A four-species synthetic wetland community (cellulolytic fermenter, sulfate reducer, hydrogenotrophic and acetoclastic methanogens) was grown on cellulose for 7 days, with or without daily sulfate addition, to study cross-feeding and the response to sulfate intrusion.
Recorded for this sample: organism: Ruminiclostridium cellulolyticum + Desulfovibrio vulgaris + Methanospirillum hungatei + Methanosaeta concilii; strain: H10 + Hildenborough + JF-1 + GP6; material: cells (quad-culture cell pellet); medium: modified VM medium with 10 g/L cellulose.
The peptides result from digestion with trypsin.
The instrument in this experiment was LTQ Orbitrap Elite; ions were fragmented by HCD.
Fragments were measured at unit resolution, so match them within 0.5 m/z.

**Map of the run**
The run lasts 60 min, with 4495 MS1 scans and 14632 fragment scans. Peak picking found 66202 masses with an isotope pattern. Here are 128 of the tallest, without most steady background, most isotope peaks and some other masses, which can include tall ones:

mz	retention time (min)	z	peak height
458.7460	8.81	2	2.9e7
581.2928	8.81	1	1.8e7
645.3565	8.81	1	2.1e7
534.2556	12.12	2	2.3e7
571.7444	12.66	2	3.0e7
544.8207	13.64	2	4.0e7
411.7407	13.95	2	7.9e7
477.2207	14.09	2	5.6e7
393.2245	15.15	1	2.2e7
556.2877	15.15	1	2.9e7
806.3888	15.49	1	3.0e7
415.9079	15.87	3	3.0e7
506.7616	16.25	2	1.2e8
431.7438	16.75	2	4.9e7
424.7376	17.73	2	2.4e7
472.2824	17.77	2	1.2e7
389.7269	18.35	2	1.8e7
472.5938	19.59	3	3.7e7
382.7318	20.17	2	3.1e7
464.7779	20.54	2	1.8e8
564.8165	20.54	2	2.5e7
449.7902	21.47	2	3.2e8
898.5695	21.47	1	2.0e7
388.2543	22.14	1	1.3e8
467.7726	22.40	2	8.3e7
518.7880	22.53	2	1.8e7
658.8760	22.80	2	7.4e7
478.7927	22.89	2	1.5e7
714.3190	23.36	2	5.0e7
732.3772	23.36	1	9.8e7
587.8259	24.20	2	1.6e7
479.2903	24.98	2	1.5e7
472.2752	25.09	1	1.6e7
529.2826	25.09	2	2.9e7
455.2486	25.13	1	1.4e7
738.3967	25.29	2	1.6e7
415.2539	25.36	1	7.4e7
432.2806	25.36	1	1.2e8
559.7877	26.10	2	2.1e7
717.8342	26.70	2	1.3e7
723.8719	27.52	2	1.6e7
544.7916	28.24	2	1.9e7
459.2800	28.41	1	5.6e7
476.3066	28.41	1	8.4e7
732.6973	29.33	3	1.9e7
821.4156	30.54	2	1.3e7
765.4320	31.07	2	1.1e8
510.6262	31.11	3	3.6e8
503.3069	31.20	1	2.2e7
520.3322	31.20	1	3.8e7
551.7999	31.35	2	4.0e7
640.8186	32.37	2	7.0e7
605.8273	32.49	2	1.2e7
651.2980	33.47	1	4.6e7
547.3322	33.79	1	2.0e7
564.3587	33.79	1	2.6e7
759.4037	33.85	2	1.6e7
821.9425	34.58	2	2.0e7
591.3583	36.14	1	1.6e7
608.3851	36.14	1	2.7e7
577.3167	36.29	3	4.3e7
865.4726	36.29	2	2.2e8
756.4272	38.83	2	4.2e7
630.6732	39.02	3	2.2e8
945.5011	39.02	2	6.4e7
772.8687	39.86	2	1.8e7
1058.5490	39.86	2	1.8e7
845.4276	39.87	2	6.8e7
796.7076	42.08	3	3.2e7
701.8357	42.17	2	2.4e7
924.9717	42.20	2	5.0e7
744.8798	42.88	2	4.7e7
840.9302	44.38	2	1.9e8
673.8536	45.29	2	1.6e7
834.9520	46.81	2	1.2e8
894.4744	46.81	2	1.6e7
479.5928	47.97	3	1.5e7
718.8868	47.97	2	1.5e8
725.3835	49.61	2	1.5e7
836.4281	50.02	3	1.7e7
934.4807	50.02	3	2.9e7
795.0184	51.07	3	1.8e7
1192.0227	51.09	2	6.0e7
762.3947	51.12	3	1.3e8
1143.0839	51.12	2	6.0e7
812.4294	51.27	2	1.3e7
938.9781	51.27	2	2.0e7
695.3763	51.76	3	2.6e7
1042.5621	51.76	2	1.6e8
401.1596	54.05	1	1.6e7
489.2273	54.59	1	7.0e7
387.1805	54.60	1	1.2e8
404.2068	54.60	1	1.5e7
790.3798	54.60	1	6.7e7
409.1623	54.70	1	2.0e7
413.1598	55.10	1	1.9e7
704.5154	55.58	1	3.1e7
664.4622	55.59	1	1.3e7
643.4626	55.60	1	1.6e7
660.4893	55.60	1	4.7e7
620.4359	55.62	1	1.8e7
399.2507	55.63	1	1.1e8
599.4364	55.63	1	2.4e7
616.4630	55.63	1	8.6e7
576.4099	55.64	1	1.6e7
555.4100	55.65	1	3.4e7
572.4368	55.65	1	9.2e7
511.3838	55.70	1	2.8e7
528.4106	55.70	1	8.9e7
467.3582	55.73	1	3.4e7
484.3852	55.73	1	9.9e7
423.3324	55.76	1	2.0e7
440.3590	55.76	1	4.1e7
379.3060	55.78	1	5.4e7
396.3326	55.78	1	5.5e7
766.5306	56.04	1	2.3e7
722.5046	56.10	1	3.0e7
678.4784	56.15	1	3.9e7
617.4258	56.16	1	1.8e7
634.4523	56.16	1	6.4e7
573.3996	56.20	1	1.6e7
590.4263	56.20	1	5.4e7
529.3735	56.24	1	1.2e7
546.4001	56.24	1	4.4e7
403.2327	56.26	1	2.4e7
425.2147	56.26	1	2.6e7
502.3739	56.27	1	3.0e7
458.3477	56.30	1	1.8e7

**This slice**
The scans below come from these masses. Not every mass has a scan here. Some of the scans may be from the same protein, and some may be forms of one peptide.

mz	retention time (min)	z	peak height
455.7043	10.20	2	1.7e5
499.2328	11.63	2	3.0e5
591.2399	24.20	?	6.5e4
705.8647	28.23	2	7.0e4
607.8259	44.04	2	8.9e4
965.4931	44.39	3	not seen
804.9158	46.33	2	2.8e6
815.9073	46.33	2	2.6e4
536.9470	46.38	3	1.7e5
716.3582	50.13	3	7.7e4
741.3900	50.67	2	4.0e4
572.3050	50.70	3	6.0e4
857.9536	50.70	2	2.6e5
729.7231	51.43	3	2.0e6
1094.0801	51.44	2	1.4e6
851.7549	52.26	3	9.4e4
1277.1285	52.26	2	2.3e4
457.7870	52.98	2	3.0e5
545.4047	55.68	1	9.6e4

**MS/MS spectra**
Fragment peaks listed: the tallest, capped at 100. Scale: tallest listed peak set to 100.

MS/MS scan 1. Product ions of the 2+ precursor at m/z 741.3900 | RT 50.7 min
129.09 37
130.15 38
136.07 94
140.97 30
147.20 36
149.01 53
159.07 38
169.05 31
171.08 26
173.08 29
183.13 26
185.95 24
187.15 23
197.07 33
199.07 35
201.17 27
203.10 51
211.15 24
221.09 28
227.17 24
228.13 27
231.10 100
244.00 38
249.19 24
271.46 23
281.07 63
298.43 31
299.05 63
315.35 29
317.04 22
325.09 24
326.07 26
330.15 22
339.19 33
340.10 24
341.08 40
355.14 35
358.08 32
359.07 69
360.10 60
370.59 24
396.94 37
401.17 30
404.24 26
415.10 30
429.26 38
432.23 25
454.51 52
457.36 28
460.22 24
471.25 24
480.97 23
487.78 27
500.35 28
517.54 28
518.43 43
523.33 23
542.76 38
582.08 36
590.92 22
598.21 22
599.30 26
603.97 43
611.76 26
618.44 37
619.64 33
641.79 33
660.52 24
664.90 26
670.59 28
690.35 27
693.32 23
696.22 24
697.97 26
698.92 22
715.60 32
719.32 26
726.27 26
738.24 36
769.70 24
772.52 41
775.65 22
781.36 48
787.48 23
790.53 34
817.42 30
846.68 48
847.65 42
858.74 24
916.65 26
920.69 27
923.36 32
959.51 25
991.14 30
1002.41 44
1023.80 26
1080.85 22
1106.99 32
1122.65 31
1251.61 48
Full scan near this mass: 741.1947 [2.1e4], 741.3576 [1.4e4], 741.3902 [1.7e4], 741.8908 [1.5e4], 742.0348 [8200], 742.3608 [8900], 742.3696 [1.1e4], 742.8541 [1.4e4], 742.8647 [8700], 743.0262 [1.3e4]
Annotation: 147.20 is y(1) +K, 317.04 is y(3) +GI, 404.24 is y(4) +S, 517.54 is y(5) +I, 846.68 is y(8) +SEL, 959.51 is y(9) +I, 1122.65 is y(10) +Y, 1251.61 is y(11) +E, 231.10 is b(2) +TE, 523.33 is b(4) +EY, 129.09 is y(1)-H2O, 500.35 is y(5)-NH3, 203.10 is a(2), 136.07 is Imm-Y
What it could be:
#1 TEEYISELISGIK - 99%
Source protein: Phosphoenolpyruvate synthase (ppsA, F4C0R4, Methanothrix soehngenii)

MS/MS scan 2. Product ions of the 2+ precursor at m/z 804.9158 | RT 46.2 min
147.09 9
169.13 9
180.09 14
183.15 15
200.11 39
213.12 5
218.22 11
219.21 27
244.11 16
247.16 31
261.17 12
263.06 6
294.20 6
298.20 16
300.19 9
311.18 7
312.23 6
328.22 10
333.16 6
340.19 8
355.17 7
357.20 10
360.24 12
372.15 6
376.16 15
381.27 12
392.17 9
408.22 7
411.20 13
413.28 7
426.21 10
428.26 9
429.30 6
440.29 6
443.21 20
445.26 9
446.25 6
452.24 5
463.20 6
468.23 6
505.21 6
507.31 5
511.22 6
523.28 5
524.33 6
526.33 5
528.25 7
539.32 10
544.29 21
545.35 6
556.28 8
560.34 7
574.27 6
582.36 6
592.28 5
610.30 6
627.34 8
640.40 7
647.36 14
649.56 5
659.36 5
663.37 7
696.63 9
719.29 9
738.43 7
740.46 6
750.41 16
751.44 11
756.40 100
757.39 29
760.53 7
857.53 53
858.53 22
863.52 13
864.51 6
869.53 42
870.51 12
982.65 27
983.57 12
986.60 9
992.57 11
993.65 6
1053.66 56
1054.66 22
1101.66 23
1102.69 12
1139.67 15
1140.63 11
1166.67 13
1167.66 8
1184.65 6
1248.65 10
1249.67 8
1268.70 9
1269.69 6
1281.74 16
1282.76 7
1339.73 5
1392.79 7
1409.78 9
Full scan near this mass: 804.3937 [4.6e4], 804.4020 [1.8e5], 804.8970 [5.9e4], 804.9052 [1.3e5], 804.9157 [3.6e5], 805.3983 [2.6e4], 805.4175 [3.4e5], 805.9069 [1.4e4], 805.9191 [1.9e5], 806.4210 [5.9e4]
Annotation: 147.09 is y(1) +K, 294.20 is y(2) +F, 381.27 is y(3) +S, 544.29 is y(4) +Y, 659.36 is y(5) +D, 756.40 is y(6) +P, 869.53 is y(7) +L, 982.65 is y(8) +L, 1053.66 is y(9) +A, 1166.67 is y(10) +I, 1281.74 is y(11) +D, 1409.78 is y(12) +Q, 200.11 is b(2) +AQ, 328.22 is b(3) +Q, 443.21 is b(4) +D, 556.28 is b(5) +I, 627.34 is b(6) +A, 740.46 is b(7) +L, 526.33 is y(4)-H2O, 738.43 is y(6)-H2O, 1392.79 is y(12)-NH3, 183.15 is b(2)-NH3, 311.18 is b(3)-NH3, 426.21 is b(4)-NH3, 539.32 is b(5)-NH3, 610.30 is b(6)-NH3, 300.19 is a(3), 528.25 is a(5), 545.35 is y(4) M+1, 757.39 is y(6) M+1, 870.51 is y(7) M+1, 983.57 is y(8) M+1, 1054.66 is y(9) M+1, 1167.66 is y(10) M+1, 1282.76 is y(11) M+1
What it could be:
#1 AQQDIALLPDYSFK - 99%
Source protein: Cobalamin (Vitamin B12) biosynthesis CbiM protein (Ccel_1182, B8I039)

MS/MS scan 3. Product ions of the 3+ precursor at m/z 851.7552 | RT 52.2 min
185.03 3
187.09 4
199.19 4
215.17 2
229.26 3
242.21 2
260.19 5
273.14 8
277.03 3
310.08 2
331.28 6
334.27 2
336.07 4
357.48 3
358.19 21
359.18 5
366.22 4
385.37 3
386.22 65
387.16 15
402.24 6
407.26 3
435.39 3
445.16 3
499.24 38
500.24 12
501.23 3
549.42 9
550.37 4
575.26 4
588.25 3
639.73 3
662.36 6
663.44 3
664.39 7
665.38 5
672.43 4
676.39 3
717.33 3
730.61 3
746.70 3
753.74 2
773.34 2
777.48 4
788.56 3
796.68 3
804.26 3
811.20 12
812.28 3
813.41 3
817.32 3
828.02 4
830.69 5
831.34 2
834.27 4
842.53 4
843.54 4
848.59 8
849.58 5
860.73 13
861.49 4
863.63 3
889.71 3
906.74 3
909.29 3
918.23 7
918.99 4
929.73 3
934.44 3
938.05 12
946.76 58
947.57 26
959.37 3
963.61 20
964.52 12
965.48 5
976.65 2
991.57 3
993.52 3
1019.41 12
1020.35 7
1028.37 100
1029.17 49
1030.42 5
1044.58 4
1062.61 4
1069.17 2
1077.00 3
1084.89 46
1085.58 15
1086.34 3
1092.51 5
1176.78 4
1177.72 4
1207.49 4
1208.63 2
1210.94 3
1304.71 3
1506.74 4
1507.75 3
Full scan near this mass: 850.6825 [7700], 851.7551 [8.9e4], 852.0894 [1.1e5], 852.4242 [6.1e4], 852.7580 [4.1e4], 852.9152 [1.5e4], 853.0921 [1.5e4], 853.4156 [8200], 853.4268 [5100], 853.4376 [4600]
Annotation: 331.28 is y(3) +AIK, 946.76 is y(17)^2+, 435.39 is b(4), 662.36 is b(7) +GAV, 777.48 is b(8) +D, 848.59 is b(9) +A, 849.58 is b(9) M+1
What it could be:
#1 Q(+0.98)FTGGAVDAVMVSENSKNKEEAIK - 95%
Source protein: Extracellular solute-binding protein family 1 (Ccel_0200, B8I507)

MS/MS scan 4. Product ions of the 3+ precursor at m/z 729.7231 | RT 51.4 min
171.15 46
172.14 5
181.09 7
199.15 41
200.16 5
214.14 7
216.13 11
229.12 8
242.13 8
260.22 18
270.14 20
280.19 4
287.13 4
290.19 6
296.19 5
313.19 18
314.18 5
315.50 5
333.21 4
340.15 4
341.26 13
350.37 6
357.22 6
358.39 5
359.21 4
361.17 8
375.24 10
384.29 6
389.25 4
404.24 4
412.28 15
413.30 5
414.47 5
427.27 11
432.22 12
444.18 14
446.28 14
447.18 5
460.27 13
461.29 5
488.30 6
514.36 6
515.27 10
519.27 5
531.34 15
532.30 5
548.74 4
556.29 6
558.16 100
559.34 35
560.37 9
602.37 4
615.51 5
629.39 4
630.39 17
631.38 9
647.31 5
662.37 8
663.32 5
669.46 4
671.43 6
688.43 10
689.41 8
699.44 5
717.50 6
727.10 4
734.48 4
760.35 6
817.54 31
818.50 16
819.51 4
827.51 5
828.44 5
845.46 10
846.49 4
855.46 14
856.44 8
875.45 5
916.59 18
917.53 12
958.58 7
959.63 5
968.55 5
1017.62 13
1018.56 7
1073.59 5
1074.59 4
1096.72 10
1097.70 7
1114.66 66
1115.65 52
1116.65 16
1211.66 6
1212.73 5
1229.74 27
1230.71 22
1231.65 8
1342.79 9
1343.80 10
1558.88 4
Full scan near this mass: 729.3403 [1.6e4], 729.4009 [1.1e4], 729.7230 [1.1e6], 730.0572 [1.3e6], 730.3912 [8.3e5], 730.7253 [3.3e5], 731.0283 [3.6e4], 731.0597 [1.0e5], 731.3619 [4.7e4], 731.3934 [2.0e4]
Annotation: 260.22 is y(2) +IK, 375.24 is y(3) +D, 446.28 is y(4) +A, 688.43 is y(6) +EL, 817.54 is y(7) +E, 916.59 is y(8) +V, 1017.62 is y(9) +T, 1114.66 is y(10) +P, 558.16 is y(10)^2+, 1229.74 is y(11) +D, 615.51 is y(11)^2+, 1342.79 is y(12) +L, 199.15 is b(2) +VV, 270.14 is b(3) +A, 341.26 is b(4) +A, 412.28 is b(5) +A, 630.39 is b(7) +FA, 717.50 is b(8) +S, 845.46 is b(9) +Q, 958.58 is b(10) +L, 1073.59 is b(11) +D, 357.22 is y(3)-H2O, 671.43 is y(6)-NH3, 1211.66 is y(11)-H2O, 699.44 is b(8)-H2O, 827.51 is b(9)-H2O, 828.44 is b(9)-NH3, 171.15 is a(2), 313.19 is a(4), 384.29 is a(5), 531.34 is a(6), 602.37 is a(7), 559.34 is y(5) or b(6), 413.30 is b(5) M+1, 447.18 is y(4) M+1, 631.38 is b(7) M+1, 818.50 is y(7) M+1, 846.49 is b(9) M+1, 917.53 is y(8) M+1, 1018.56 is y(9) M+1, 1074.59 is b(11) M+1, 1115.65 is y(10) M+1, 1212.73 is y(11)-H2O M+1, 1230.71 is y(11) M+1
What it could be:
#1 VVAAAFASQLDPTVEELADIK - 99%
Source protein: Anti-sigma F factor (spoIIAB, B8I4W8)

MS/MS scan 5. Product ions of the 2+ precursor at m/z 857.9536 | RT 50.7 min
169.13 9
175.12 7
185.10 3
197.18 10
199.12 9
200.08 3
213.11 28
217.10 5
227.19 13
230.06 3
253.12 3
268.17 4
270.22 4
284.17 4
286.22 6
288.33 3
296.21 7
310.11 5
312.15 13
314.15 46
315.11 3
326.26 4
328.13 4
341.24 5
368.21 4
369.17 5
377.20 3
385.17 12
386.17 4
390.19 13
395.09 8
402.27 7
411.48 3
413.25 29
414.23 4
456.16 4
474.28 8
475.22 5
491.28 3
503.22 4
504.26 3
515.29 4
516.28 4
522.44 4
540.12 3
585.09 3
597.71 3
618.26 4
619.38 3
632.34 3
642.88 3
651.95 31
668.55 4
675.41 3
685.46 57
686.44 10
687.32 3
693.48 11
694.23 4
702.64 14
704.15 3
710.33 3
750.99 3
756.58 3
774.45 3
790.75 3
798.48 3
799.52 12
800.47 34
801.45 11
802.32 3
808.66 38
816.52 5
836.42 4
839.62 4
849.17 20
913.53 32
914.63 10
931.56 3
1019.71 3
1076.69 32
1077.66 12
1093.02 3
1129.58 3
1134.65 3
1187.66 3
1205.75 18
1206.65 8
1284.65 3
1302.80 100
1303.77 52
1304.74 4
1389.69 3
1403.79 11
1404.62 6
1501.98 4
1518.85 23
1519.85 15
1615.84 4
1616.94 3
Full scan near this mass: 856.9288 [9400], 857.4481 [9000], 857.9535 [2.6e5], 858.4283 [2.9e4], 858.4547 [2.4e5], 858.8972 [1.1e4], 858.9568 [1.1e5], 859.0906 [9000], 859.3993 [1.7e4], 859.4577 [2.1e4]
Annotation: 175.12 is y(1) +R, 288.33 is y(2) +L, 402.27 is y(3) +N, 515.29 is y(4) +I, 685.46 is y(6) +GL, 800.47 is y(7) +D, 913.53 is y(8) +I, 1076.69 is y(9) +Y, 1205.75 is y(10) +E, 1302.80 is y(11) +P, 651.95 is y(11)^2+, 1403.79 is y(12) +T, 702.64 is y(12)^2+, 1518.85 is y(13) +D, 1615.84 is y(14) +P, 808.66 is y(14)^2+, 197.18 is b(2) +VP, 312.15 is b(3) +D, 413.25 is b(4) +T, 270.22 is y(2)-H2O, 1187.66 is y(10)-H2O, 1284.65 is y(11)-H2O, 693.48 is y(12)-H2O^2+, 799.52 is y(14)-H2O^2+, 169.13 is a(2), 284.17 is a(3), 774.45 is a(7), 385.17 is a(4) or y(3)-NH3, 849.17 is parent-H2O^2+, 414.23 is b(4) M+1, 686.44 is y(6) M+1, 801.45 is y(7) M+1, 914.63 is y(8) M+1, 1077.66 is y(9) M+1, 1206.65 is y(10) M+1, 1303.77 is y(11) M+1, 1404.62 is y(12) M+1, 1519.85 is y(13) M+1, 1616.94 is y(14) M+1
What it could be:
#1 VPDTPEYIDGLINLR - 99%
Source protein: CheW protein (Ccel_2099, B8I411)

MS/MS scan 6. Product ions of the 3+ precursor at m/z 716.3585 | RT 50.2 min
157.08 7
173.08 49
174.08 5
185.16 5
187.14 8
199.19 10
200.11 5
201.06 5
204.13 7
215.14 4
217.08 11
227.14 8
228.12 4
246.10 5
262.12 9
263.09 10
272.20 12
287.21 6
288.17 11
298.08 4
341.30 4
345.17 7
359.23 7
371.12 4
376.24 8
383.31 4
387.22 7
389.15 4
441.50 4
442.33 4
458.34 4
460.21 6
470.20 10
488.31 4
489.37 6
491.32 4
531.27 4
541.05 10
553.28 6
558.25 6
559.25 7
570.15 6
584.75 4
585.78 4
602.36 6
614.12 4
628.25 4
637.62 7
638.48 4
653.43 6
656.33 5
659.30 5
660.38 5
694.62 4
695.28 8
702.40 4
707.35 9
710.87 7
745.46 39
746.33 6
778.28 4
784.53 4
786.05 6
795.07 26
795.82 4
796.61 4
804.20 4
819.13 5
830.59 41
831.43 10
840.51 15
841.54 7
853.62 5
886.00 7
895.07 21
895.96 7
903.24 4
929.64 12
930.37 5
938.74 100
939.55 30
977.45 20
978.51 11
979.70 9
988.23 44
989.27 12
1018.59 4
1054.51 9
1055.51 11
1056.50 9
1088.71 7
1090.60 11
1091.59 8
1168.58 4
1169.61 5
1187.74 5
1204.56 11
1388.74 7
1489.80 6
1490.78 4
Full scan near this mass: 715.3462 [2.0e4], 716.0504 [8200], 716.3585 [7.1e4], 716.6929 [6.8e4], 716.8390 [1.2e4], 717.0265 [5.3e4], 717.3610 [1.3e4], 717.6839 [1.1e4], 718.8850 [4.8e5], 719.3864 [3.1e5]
Annotation: 204.13 is y(2) +GK, 376.24 is y(4) +TA, 491.32 is y(5) +D, 840.51 is y(8) +GYE, 977.45 is y(9) +H, 1090.60 is y(10) +I, 1388.74 is y(13) +NAI, 695.28 is y(13)^2+, 1489.80 is y(14) +T, 745.46 is y(14)^2+, 795.07 is y(15)^2+ +V, 830.59 is y(16)^2+ +A, 895.07 is y(17)^2+ +E, 938.74 is y(18)^2+ +S, 988.23 is y(19)^2+ +V, 173.08 is b(2) +TA, 272.20 is b(3) +V, 488.31 is b(5) +SE, 559.25 is b(6) +A, 187.14 is y(2)-NH3, 929.64 is y(18)-H2O^2+, 341.30 is b(4)-H2O, 470.20 is b(5)-H2O, 841.54 is y(8) M+1, 978.51 is y(9) M+1, 1091.59 is y(10) M+1, 1490.78 is y(14) M+1
What it could be:
#1 TAVSEAVTNAIIHGYEDTAGK - 99%
Source protein: Anti-sigma F factor (spoIIAB, B8I4W8)

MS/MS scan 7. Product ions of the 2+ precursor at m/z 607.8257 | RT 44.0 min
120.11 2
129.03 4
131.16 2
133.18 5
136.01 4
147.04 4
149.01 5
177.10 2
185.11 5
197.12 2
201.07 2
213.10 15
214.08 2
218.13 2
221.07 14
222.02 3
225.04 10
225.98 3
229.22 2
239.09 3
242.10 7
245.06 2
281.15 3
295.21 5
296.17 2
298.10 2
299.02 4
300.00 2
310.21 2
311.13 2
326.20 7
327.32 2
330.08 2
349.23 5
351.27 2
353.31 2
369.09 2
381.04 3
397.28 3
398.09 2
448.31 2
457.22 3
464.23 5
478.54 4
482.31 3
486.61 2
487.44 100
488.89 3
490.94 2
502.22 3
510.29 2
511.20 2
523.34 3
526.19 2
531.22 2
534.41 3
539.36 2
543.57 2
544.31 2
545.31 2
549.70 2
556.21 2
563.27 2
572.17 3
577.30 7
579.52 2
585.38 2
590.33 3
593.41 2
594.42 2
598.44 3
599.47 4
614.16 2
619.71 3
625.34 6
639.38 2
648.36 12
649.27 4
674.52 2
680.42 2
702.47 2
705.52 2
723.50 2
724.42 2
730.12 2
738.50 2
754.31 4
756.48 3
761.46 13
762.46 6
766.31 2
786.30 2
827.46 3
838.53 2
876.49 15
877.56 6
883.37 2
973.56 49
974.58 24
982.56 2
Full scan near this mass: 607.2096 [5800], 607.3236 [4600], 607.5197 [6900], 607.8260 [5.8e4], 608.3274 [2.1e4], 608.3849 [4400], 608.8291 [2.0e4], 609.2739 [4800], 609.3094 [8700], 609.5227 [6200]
Annotation: 147.04 is y(1) +K, 349.23 is y(3) +MA, 464.23 is y(4) +D, 577.30 is y(5) +L, 648.36 is y(6) +A, 761.46 is y(7) +L, 876.49 is y(8) +D, 973.56 is y(9) +P, 487.44 is y(9)^2+, 242.10 is b(3) +AGI, 225.04 is b(3)-NH3, 723.50 is a(8), 649.27 is y(6) M+1, 762.46 is y(7) M+1, 877.56 is y(8) M+1, 974.58 is y(9) M+1
What it could be:
#1 AGIPDLALDMAK - 99%
Source protein: CoB--CoM heterodisulfide reductase iron-sulfur subunit D (hdrD, F4BVR1, Methanothrix soehngenii)

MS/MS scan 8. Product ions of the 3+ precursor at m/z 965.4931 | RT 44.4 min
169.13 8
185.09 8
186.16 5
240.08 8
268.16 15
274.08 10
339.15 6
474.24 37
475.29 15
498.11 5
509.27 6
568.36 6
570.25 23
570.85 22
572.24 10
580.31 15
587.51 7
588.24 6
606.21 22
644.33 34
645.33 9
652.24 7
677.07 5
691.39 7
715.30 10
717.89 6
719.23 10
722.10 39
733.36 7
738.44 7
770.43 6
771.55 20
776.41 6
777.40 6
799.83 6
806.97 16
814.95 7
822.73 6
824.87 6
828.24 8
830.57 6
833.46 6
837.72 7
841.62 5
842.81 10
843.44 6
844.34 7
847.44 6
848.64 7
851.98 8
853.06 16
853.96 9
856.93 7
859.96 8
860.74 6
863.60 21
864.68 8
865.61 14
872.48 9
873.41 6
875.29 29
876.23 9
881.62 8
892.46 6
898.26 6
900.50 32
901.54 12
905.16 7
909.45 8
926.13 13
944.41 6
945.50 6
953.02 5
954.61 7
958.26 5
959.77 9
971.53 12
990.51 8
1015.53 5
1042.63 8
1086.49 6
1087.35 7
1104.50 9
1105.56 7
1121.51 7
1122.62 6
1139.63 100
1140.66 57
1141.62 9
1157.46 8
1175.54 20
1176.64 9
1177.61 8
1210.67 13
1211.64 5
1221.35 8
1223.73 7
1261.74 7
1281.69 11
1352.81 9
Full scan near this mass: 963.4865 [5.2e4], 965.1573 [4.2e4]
Annotation: no assignments
What it could be: no peptide assigned

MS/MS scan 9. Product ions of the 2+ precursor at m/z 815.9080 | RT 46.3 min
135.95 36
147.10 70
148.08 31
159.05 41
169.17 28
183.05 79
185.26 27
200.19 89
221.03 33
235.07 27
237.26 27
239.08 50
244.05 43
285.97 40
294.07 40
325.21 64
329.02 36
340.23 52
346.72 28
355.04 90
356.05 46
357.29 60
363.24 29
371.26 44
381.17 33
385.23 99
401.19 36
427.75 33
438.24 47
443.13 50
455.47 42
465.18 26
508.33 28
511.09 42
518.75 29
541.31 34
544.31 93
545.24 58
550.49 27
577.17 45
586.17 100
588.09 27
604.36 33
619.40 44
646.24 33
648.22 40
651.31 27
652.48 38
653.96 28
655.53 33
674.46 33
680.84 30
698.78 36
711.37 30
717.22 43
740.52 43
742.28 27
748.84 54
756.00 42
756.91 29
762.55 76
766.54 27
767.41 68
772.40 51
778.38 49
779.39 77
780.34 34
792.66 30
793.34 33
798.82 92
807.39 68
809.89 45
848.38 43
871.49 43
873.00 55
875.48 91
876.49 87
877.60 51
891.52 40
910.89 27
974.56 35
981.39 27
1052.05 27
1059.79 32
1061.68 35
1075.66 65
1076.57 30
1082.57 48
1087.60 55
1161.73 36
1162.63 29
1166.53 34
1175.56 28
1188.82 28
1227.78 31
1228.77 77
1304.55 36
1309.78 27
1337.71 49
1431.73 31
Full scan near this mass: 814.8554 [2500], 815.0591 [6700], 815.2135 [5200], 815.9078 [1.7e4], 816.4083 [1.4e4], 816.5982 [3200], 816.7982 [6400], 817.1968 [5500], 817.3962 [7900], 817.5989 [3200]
Compared with scan 2, this peptide measures about 21.98 Da heavier. Shared peaks include scan 2's b(2), b(4), b(7), y(1), y(3) and y(4). Shifted by that mass: scan 2's y(6) to 778.38, y(7) to 891.52, y(9) to 1075.66, y(10) to 1188.82, y(12) to 1431.73.
Annotation: 147.10 is y(1) +K, 381.17 is y(3) +SF, 544.31 is y(4) +Y, 778.38 is y(6) +PD(+21.98), 891.52 is y(7) +L, 1075.66 is y(9) +AL, 1188.82 is y(10) +I, 652.48 is y(11)^2+ +D, 1431.73 is y(12) +Q, 200.19 is b(2) +AQ, 443.13 is b(4) +QD, 740.52 is b(7) +IAL, 1087.60 is b(10) +LPD(+21.98), 1337.71 is b(12) +YS, 363.24 is y(3)-H2O, 1309.78 is a(12), 1076.57 is y(9) M+1
What it could be:
#1 AQQDIALLPDYSFK with a sodium ion in place of a proton (+21.982 Da) (unlocalised) - 90%
Source protein: Cobalamin (Vitamin B12) biosynthesis CbiM protein (Ccel_1182, B8I039)

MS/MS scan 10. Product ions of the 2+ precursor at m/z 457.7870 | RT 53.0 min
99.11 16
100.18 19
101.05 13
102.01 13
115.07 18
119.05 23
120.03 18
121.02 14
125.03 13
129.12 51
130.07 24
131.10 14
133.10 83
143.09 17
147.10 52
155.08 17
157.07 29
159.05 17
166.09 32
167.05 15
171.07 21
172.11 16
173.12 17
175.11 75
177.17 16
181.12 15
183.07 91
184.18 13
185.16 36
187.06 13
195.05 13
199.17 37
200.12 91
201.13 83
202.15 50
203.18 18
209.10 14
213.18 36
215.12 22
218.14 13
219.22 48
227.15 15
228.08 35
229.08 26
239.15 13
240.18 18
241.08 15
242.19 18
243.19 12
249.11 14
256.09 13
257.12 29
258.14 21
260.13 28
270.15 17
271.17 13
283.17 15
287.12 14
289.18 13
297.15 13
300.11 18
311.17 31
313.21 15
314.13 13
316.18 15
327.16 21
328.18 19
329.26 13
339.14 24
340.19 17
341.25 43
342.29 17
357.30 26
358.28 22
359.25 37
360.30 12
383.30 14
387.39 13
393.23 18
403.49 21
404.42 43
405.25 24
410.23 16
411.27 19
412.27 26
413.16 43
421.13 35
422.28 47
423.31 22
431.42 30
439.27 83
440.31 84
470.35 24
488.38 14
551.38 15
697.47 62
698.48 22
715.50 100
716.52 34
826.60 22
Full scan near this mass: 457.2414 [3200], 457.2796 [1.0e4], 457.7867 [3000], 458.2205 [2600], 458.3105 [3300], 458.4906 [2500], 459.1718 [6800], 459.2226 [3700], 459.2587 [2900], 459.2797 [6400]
Annotation: 147.10 is y(1) +K, 218.14 is y(2) +A, 228.08 is b(2) +KV, 327.16 is b(3) +V, 440.31 is b(4) +L, 697.47 is b(6) +EQ, 129.12 is y(1)-H2O, 551.38 is b(5)-H2O, 200.12 is a(2) or y(2)-H2O, 698.48 is b(6) M+1
What it could be:
#1 KVVLEQAK - 95%
Source protein: Phenylalanine--tRNA ligase alpha subunit (pheS, Q728R9, Nitratidesulfovibrio vulgaris)

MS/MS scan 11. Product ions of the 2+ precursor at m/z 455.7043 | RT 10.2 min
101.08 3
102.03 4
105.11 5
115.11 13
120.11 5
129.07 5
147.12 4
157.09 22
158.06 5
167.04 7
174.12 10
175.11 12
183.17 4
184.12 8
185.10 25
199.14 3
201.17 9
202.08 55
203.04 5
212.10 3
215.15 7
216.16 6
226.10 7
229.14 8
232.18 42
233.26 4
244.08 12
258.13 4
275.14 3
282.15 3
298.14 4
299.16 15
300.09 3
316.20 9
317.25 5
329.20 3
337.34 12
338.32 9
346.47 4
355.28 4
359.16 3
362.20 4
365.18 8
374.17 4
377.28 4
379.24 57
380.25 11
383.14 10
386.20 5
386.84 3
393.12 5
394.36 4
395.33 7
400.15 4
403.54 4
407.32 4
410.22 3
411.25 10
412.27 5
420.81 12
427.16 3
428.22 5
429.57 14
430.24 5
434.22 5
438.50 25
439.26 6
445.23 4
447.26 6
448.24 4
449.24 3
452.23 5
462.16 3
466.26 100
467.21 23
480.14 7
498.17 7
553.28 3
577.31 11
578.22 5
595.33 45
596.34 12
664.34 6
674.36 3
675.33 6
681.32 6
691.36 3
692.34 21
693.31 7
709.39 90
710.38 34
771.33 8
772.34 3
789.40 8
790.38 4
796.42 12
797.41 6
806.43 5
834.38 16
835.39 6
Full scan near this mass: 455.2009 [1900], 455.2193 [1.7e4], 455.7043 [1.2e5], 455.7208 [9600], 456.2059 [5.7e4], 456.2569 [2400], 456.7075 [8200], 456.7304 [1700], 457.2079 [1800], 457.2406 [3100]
Annotation: 175.11 is y(1) +R, 232.18 is y(2) +G, 379.24 is y(3) +F, 466.26 is y(4) +S, 595.33 is y(5) +E, 709.39 is y(6) +N, 202.08 is b(2) +SN, 316.20 is b(3) +N, 445.23 is b(4) +E, 157.09 is y(1)-H2O, 215.15 is y(2)-NH3, 362.20 is y(3)-NH3, 577.31 is y(5)-H2O, 691.36 is y(6)-H2O, 692.34 is y(6)-NH3, 184.12 is b(2)-H2O, 185.10 is b(2)-NH3, 299.16 is b(3)-NH3, 427.16 is b(4)-H2O, 428.22 is b(4)-NH3, 174.12 is a(2), 120.11 is Imm-F, 380.25 is y(3) M+1, 467.21 is y(4) M+1, 596.34 is y(5) M+1, 693.31 is y(6)-NH3 M+1, 710.38 is y(6) M+1
What it could be:
#1 SNNESFGR - 99%
Source protein: Anti-sigma F factor (spoIIAB, B8I4W8)

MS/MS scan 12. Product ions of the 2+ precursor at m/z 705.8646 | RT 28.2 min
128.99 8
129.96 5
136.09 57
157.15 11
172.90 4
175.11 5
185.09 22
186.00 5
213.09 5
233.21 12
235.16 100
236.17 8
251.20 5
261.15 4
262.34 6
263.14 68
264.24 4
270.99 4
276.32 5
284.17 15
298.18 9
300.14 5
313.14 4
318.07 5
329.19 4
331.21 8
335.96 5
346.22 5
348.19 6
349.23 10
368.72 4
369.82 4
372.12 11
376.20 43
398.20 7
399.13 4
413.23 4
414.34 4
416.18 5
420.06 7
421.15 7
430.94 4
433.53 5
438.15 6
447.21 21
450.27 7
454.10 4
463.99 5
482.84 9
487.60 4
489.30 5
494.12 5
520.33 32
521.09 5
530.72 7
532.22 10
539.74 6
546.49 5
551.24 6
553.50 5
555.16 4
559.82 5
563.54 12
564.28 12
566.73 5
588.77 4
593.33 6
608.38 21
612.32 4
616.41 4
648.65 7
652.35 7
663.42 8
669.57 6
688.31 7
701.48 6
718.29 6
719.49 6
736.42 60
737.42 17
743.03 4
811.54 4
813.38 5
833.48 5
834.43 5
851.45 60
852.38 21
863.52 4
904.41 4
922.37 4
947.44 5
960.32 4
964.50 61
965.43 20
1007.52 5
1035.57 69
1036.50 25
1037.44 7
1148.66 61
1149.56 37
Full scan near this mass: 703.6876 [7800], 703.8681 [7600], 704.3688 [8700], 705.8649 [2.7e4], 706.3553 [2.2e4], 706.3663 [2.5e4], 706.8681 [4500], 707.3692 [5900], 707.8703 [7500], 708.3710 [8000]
Annotation: 175.11 is y(1) +R, 262.34 is y(2) +S, 349.23 is y(3) +S, 450.27 is y(4) +T, 551.24 is y(5) +T, 608.38 is y(6) +G, 736.42 is y(7) +Q, 851.45 is y(8) +D, 964.50 is y(9) +L, 482.84 is y(9)^2+, 1035.57 is y(10) +A, 1148.66 is y(11) +L, 263.14 is b(2) +YV, 376.20 is b(3) +L, 447.21 is b(4) +A, 157.15 is y(1)-H2O, 331.21 is y(3)-H2O, 718.29 is y(7)-H2O, 833.48 is y(8)-H2O, 834.43 is y(8)-NH3, 947.44 is y(9)-NH3, 235.16 is a(2), 348.19 is a(3), 737.42 is y(7) M+1, 852.38 is y(8) M+1, 965.43 is y(9) M+1, 1036.50 is y(10) M+1
What it could be:
#1 YVLALDQGTTSSR - 99%
Source protein: Glycerol kinase (glpK, Q726H4, Nitratidesulfovibrio vulgaris)

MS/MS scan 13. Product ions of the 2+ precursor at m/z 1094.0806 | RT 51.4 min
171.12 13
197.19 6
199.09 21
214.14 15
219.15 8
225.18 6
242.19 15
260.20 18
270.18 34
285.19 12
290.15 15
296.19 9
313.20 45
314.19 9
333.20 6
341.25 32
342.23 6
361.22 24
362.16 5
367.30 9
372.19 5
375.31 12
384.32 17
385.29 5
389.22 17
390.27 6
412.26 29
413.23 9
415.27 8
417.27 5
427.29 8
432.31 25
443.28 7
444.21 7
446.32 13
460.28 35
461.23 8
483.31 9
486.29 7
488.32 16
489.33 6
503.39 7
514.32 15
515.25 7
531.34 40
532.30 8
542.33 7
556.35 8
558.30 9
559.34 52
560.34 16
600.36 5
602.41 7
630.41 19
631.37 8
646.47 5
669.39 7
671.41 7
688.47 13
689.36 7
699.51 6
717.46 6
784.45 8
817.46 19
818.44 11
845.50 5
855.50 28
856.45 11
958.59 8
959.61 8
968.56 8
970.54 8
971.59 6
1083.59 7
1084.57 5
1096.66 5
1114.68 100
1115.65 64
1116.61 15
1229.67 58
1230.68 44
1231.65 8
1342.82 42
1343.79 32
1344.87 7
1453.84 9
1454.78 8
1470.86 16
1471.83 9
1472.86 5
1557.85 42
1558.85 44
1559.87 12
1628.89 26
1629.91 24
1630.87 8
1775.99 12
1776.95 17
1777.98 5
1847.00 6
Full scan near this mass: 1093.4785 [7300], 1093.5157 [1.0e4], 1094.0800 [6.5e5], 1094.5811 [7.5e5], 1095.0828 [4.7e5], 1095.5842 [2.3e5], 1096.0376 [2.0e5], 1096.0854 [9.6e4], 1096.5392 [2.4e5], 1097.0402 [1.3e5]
The same neutral mass as scan 4, in a different charge state and at about the same time. The peaks in common include that scan's y(3), y(4), y(6), y(7), y(10), y(10)^2+, y(11) and y(12).
Annotation: 260.20 is y(2) +IK, 375.31 is y(3) +D, 446.32 is y(4) +A, 688.47 is y(6) +EL, 817.46 is y(7) +E, 1114.68 is y(10) +PTV, 558.30 is y(10)^2+, 1229.67 is y(11) +D, 1342.82 is y(12) +L, 1470.86 is y(13) +Q, 1557.85 is y(14) +S, 1775.99 is y(16) +FA, 1847.00 is y(17) +A, 959.61 is y(18)^2+ +A, 199.09 is b(2) +VV, 270.18 is b(3) +A, 341.25 is b(4) +A, 412.26 is b(5) +A, 630.41 is b(7) +FA, 717.46 is b(8) +S, 845.50 is b(9) +Q, 958.59 is b(10) +L, 671.41 is y(6)-NH3, 1096.66 is y(10)-H2O, 1453.84 is y(13)-NH3, 699.51 is b(8)-H2O, 171.12 is a(2), 313.20 is a(4), 384.32 is a(5), 531.34 is a(6), 602.41 is a(7), 242.19 is a(3) or y(2)-H2O, 559.34 is y(5) or b(6), 1628.89 is y(15) or b(16), 413.23 is b(5) M+1, 631.37 is b(7) M+1, 818.44 is y(7) M+1, 1115.65 is y(10) M+1, 1230.68 is y(11) M+1, 1343.79 is y(12) M+1, 1454.78 is y(13)-NH3 M+1, 1471.83 is y(13) M+1, 1558.85 is y(14) M+1
What it could be:
#1 VVAAAFASQLDPTVEELADIK - 99%
Source protein: Anti-sigma F factor (spoIIAB, B8I4W8)

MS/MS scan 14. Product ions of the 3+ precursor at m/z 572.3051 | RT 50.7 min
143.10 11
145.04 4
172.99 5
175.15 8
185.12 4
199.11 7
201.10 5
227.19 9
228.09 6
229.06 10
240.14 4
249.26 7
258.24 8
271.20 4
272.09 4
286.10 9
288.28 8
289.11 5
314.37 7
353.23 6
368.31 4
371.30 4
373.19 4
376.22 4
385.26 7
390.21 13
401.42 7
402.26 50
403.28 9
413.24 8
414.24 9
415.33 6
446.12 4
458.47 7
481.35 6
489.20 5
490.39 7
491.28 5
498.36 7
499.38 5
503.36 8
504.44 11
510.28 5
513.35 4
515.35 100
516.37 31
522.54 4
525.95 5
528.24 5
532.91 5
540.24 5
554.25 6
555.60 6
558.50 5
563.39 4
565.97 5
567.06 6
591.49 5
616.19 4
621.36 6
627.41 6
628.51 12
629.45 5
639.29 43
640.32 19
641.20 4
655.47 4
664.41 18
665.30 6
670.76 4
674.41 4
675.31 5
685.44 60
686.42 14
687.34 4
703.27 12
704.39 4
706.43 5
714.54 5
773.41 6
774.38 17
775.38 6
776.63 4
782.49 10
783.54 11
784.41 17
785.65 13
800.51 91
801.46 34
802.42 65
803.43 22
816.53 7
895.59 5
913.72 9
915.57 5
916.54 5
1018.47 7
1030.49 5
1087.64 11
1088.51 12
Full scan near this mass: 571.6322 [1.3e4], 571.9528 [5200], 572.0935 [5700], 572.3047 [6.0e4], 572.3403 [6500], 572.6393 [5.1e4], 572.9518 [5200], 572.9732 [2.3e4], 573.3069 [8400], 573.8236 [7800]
The same neutral mass as scan 5, at another charge and at about the same time. Shared peaks include that scan's b(4), y(1), y(2), y(3), y(4), y(6), y(7) and y(8).
Annotation: 175.15 is y(1) +R, 288.28 is y(2) +L, 402.26 is y(3) +N, 515.35 is y(4) +I, 628.51 is y(5) +L, 685.44 is y(6) +G, 800.51 is y(7) +D, 913.72 is y(8) +I, 413.24 is b(4), 510.28 is b(5) +P, 639.29 is b(6) +E, 802.42 is b(7) +Y, 915.57 is b(8) +I, 1030.49 is b(9) +D, 1087.64 is b(10) +G, 271.20 is y(2)-NH3, 498.36 is y(4)-NH3, 782.49 is y(7)-H2O, 621.36 is b(6)-H2O, 784.41 is b(7)-H2O, 403.28 is y(3) M+1, 516.37 is y(4) M+1, 629.45 is y(5) M+1, 640.32 is b(6) M+1, 686.42 is y(6) M+1, 801.46 is y(7) M+1, 803.43 is b(7) M+1
What it could be:
#1 VPDTPEYIDGLINLR - 99%
Source protein: CheW protein (Ccel_2099, B8I411)

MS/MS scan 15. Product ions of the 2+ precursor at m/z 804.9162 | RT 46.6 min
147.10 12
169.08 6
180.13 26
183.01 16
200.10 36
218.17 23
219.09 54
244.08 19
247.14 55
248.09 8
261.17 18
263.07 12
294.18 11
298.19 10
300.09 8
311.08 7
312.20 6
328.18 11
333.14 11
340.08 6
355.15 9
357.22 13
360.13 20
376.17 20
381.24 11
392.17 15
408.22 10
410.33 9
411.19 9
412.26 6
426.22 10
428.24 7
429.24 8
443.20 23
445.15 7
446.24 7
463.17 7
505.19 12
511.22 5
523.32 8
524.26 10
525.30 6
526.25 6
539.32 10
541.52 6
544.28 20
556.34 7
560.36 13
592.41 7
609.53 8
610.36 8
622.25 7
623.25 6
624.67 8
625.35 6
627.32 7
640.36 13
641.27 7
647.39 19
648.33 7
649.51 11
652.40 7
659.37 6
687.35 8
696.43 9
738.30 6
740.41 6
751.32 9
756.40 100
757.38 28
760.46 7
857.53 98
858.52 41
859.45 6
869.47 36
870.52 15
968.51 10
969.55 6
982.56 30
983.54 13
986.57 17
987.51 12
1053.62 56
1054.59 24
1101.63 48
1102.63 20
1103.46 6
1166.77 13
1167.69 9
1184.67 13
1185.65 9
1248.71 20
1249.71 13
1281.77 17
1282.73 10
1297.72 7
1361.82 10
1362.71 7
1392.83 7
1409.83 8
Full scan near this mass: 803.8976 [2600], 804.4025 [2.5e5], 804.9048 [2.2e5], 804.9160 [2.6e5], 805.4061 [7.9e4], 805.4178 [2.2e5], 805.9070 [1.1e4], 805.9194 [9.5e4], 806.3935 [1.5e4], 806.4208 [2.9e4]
The same precursor as scan 2 and at about the same time. Shared peaks include scan 2's y(5), y(6), y(7), y(8), y(9), y(10), y(11) and y(12).
Annotation: 147.10 is y(1) +K, 294.18 is y(2) +F, 381.24 is y(3) +S, 544.28 is y(4) +Y, 659.37 is y(5) +D, 756.40 is y(6) +P, 869.47 is y(7) +L, 982.56 is y(8) +L, 1053.62 is y(9) +A, 1166.77 is y(10) +I, 1281.77 is y(11) +D, 1409.83 is y(12) +Q, 200.10 is b(2) +AQ, 328.18 is b(3) +Q, 443.20 is b(4) +D, 556.34 is b(5) +I, 627.32 is b(6) +A, 740.41 is b(7) +L, 738.30 is y(6)-H2O, 760.46 is y(13)-H2O^2+, 183.01 is b(2)-NH3, 311.08 is b(3)-NH3, 426.22 is b(4)-NH3, 539.32 is b(5)-NH3, 610.36 is b(6)-NH3, 1297.72 is b(12)-H2O, 300.09 is a(3), 757.38 is y(6) M+1, 870.52 is y(7) M+1, 983.54 is y(8) M+1, 1054.59 is y(9) M+1, 1167.69 is y(10) M+1, 1282.73 is y(11) M+1
What it could be:
#1 AQQDIALLPDYSFK - 99%
Source protein: Cobalamin (Vitamin B12) biosynthesis CbiM protein (Ccel_1182, B8I039)

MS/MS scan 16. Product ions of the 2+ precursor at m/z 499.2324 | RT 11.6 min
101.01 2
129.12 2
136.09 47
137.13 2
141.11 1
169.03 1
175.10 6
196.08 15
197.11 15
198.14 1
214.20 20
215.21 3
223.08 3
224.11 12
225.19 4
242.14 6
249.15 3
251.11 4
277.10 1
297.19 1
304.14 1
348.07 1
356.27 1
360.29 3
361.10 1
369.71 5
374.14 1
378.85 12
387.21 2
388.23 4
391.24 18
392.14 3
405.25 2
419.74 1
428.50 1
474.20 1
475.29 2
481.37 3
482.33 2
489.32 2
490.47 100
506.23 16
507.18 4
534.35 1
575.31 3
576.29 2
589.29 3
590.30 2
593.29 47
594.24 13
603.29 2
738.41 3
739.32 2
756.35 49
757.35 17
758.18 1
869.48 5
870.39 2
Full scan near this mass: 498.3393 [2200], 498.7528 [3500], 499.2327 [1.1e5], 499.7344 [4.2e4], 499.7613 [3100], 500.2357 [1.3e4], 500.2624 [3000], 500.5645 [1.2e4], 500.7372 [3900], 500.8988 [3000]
Annotation: 175.10 is y(1) +R, 391.24 is y(3) +SE, 506.23 is y(4) +D, 593.29 is y(5) +S, 756.35 is y(6) +Y, 378.85 is y(6)^2+, 869.48 is y(7) +L, 242.14 is b(2) +QL, 405.25 is b(3) +Y, 575.31 is y(5)-H2O, 738.41 is y(6)-H2O, 369.71 is y(6)-H2O^2+, 224.11 is b(2)-H2O, 387.21 is b(3)-H2O, 388.23 is b(3)-NH3, 589.29 is b(5)-H2O, 101.01 is a(1), 214.20 is a(2), 490.47 is parent-H2O^2+, 136.09 is Imm-Y, 392.14 is y(3) M+1, 507.18 is y(4) M+1, 594.24 is y(5) M+1, 757.35 is y(6) M+1, 870.39 is y(7) M+1
What it could be:
#1 QLYSDSER - 99%
Source protein: Stage 0 sporulation protein A homolog (Ccel_2425, B8I5L9)

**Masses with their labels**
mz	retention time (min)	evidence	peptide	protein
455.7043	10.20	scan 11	SNNESFGR	spoIIAB
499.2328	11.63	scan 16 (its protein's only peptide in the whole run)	QLYSDSER	Stage 0 sporulation protein A homolog (B8I5L9) (rests on one peptide)
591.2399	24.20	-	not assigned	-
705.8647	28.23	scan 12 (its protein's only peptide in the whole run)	YVLALDQGTTSSR	glpK (rests on one peptide)
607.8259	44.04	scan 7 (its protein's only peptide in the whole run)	AGIPDLALDMAK	hdrD (rests on one peptide)
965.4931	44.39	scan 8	not assigned	-
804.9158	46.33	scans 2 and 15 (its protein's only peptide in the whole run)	AQQDIALLPDYSFK	Cobalamin (Vitamin B12) biosynthesis CbiM protein (B8I039) (rests on one peptide)
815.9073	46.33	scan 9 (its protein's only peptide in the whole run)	AQQDIALLPDYSFK plus a sodium ion in place of a proton (+21.982 Da), site not determined	Cobalamin (Vitamin B12) biosynthesis CbiM protein (B8I039) (rests on one peptide)
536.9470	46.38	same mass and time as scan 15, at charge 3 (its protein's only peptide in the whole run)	AQQDIALLPDYSFK	Cobalamin (Vitamin B12) biosynthesis CbiM protein (B8I039) (rests on one peptide)
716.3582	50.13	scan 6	TAVSEAVTNAIIHGYEDTAGK	spoIIAB
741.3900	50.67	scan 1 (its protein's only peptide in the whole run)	TEEYISELISGIK	ppsA (rests on one peptide)
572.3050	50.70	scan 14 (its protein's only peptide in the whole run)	VPDTPEYIDGLINLR	CheW protein (B8I411) (rests on one peptide)
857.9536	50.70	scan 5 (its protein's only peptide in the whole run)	VPDTPEYIDGLINLR	CheW protein (B8I411) (rests on one peptide)
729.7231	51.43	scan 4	VVAAAFASQLDPTVEELADIK	spoIIAB
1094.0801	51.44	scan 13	VVAAAFASQLDPTVEELADIK	spoIIAB
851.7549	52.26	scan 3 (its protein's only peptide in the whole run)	Q(+0.98)FTGGAVDAVMVSENSKNKEEAIK	Extracellular solute-binding protein family 1 (B8I507) (rests on one peptide)
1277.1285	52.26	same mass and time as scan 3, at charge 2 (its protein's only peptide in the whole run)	Q(+0.98)FTGGAVDAVMVSENSKNKEEAIK	Extracellular solute-binding protein family 1 (B8I507) (rests on one peptide)
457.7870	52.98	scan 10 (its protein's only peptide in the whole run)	KVVLEQAK	pheS (rests on one peptide)
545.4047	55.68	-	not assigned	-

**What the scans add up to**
- Scans 4, 6, 11 and 13: 3 peptides of Anti-sigma F factor (spoIIAB, B8I4W8). These scans cover residues 15-64 of its 141 residues.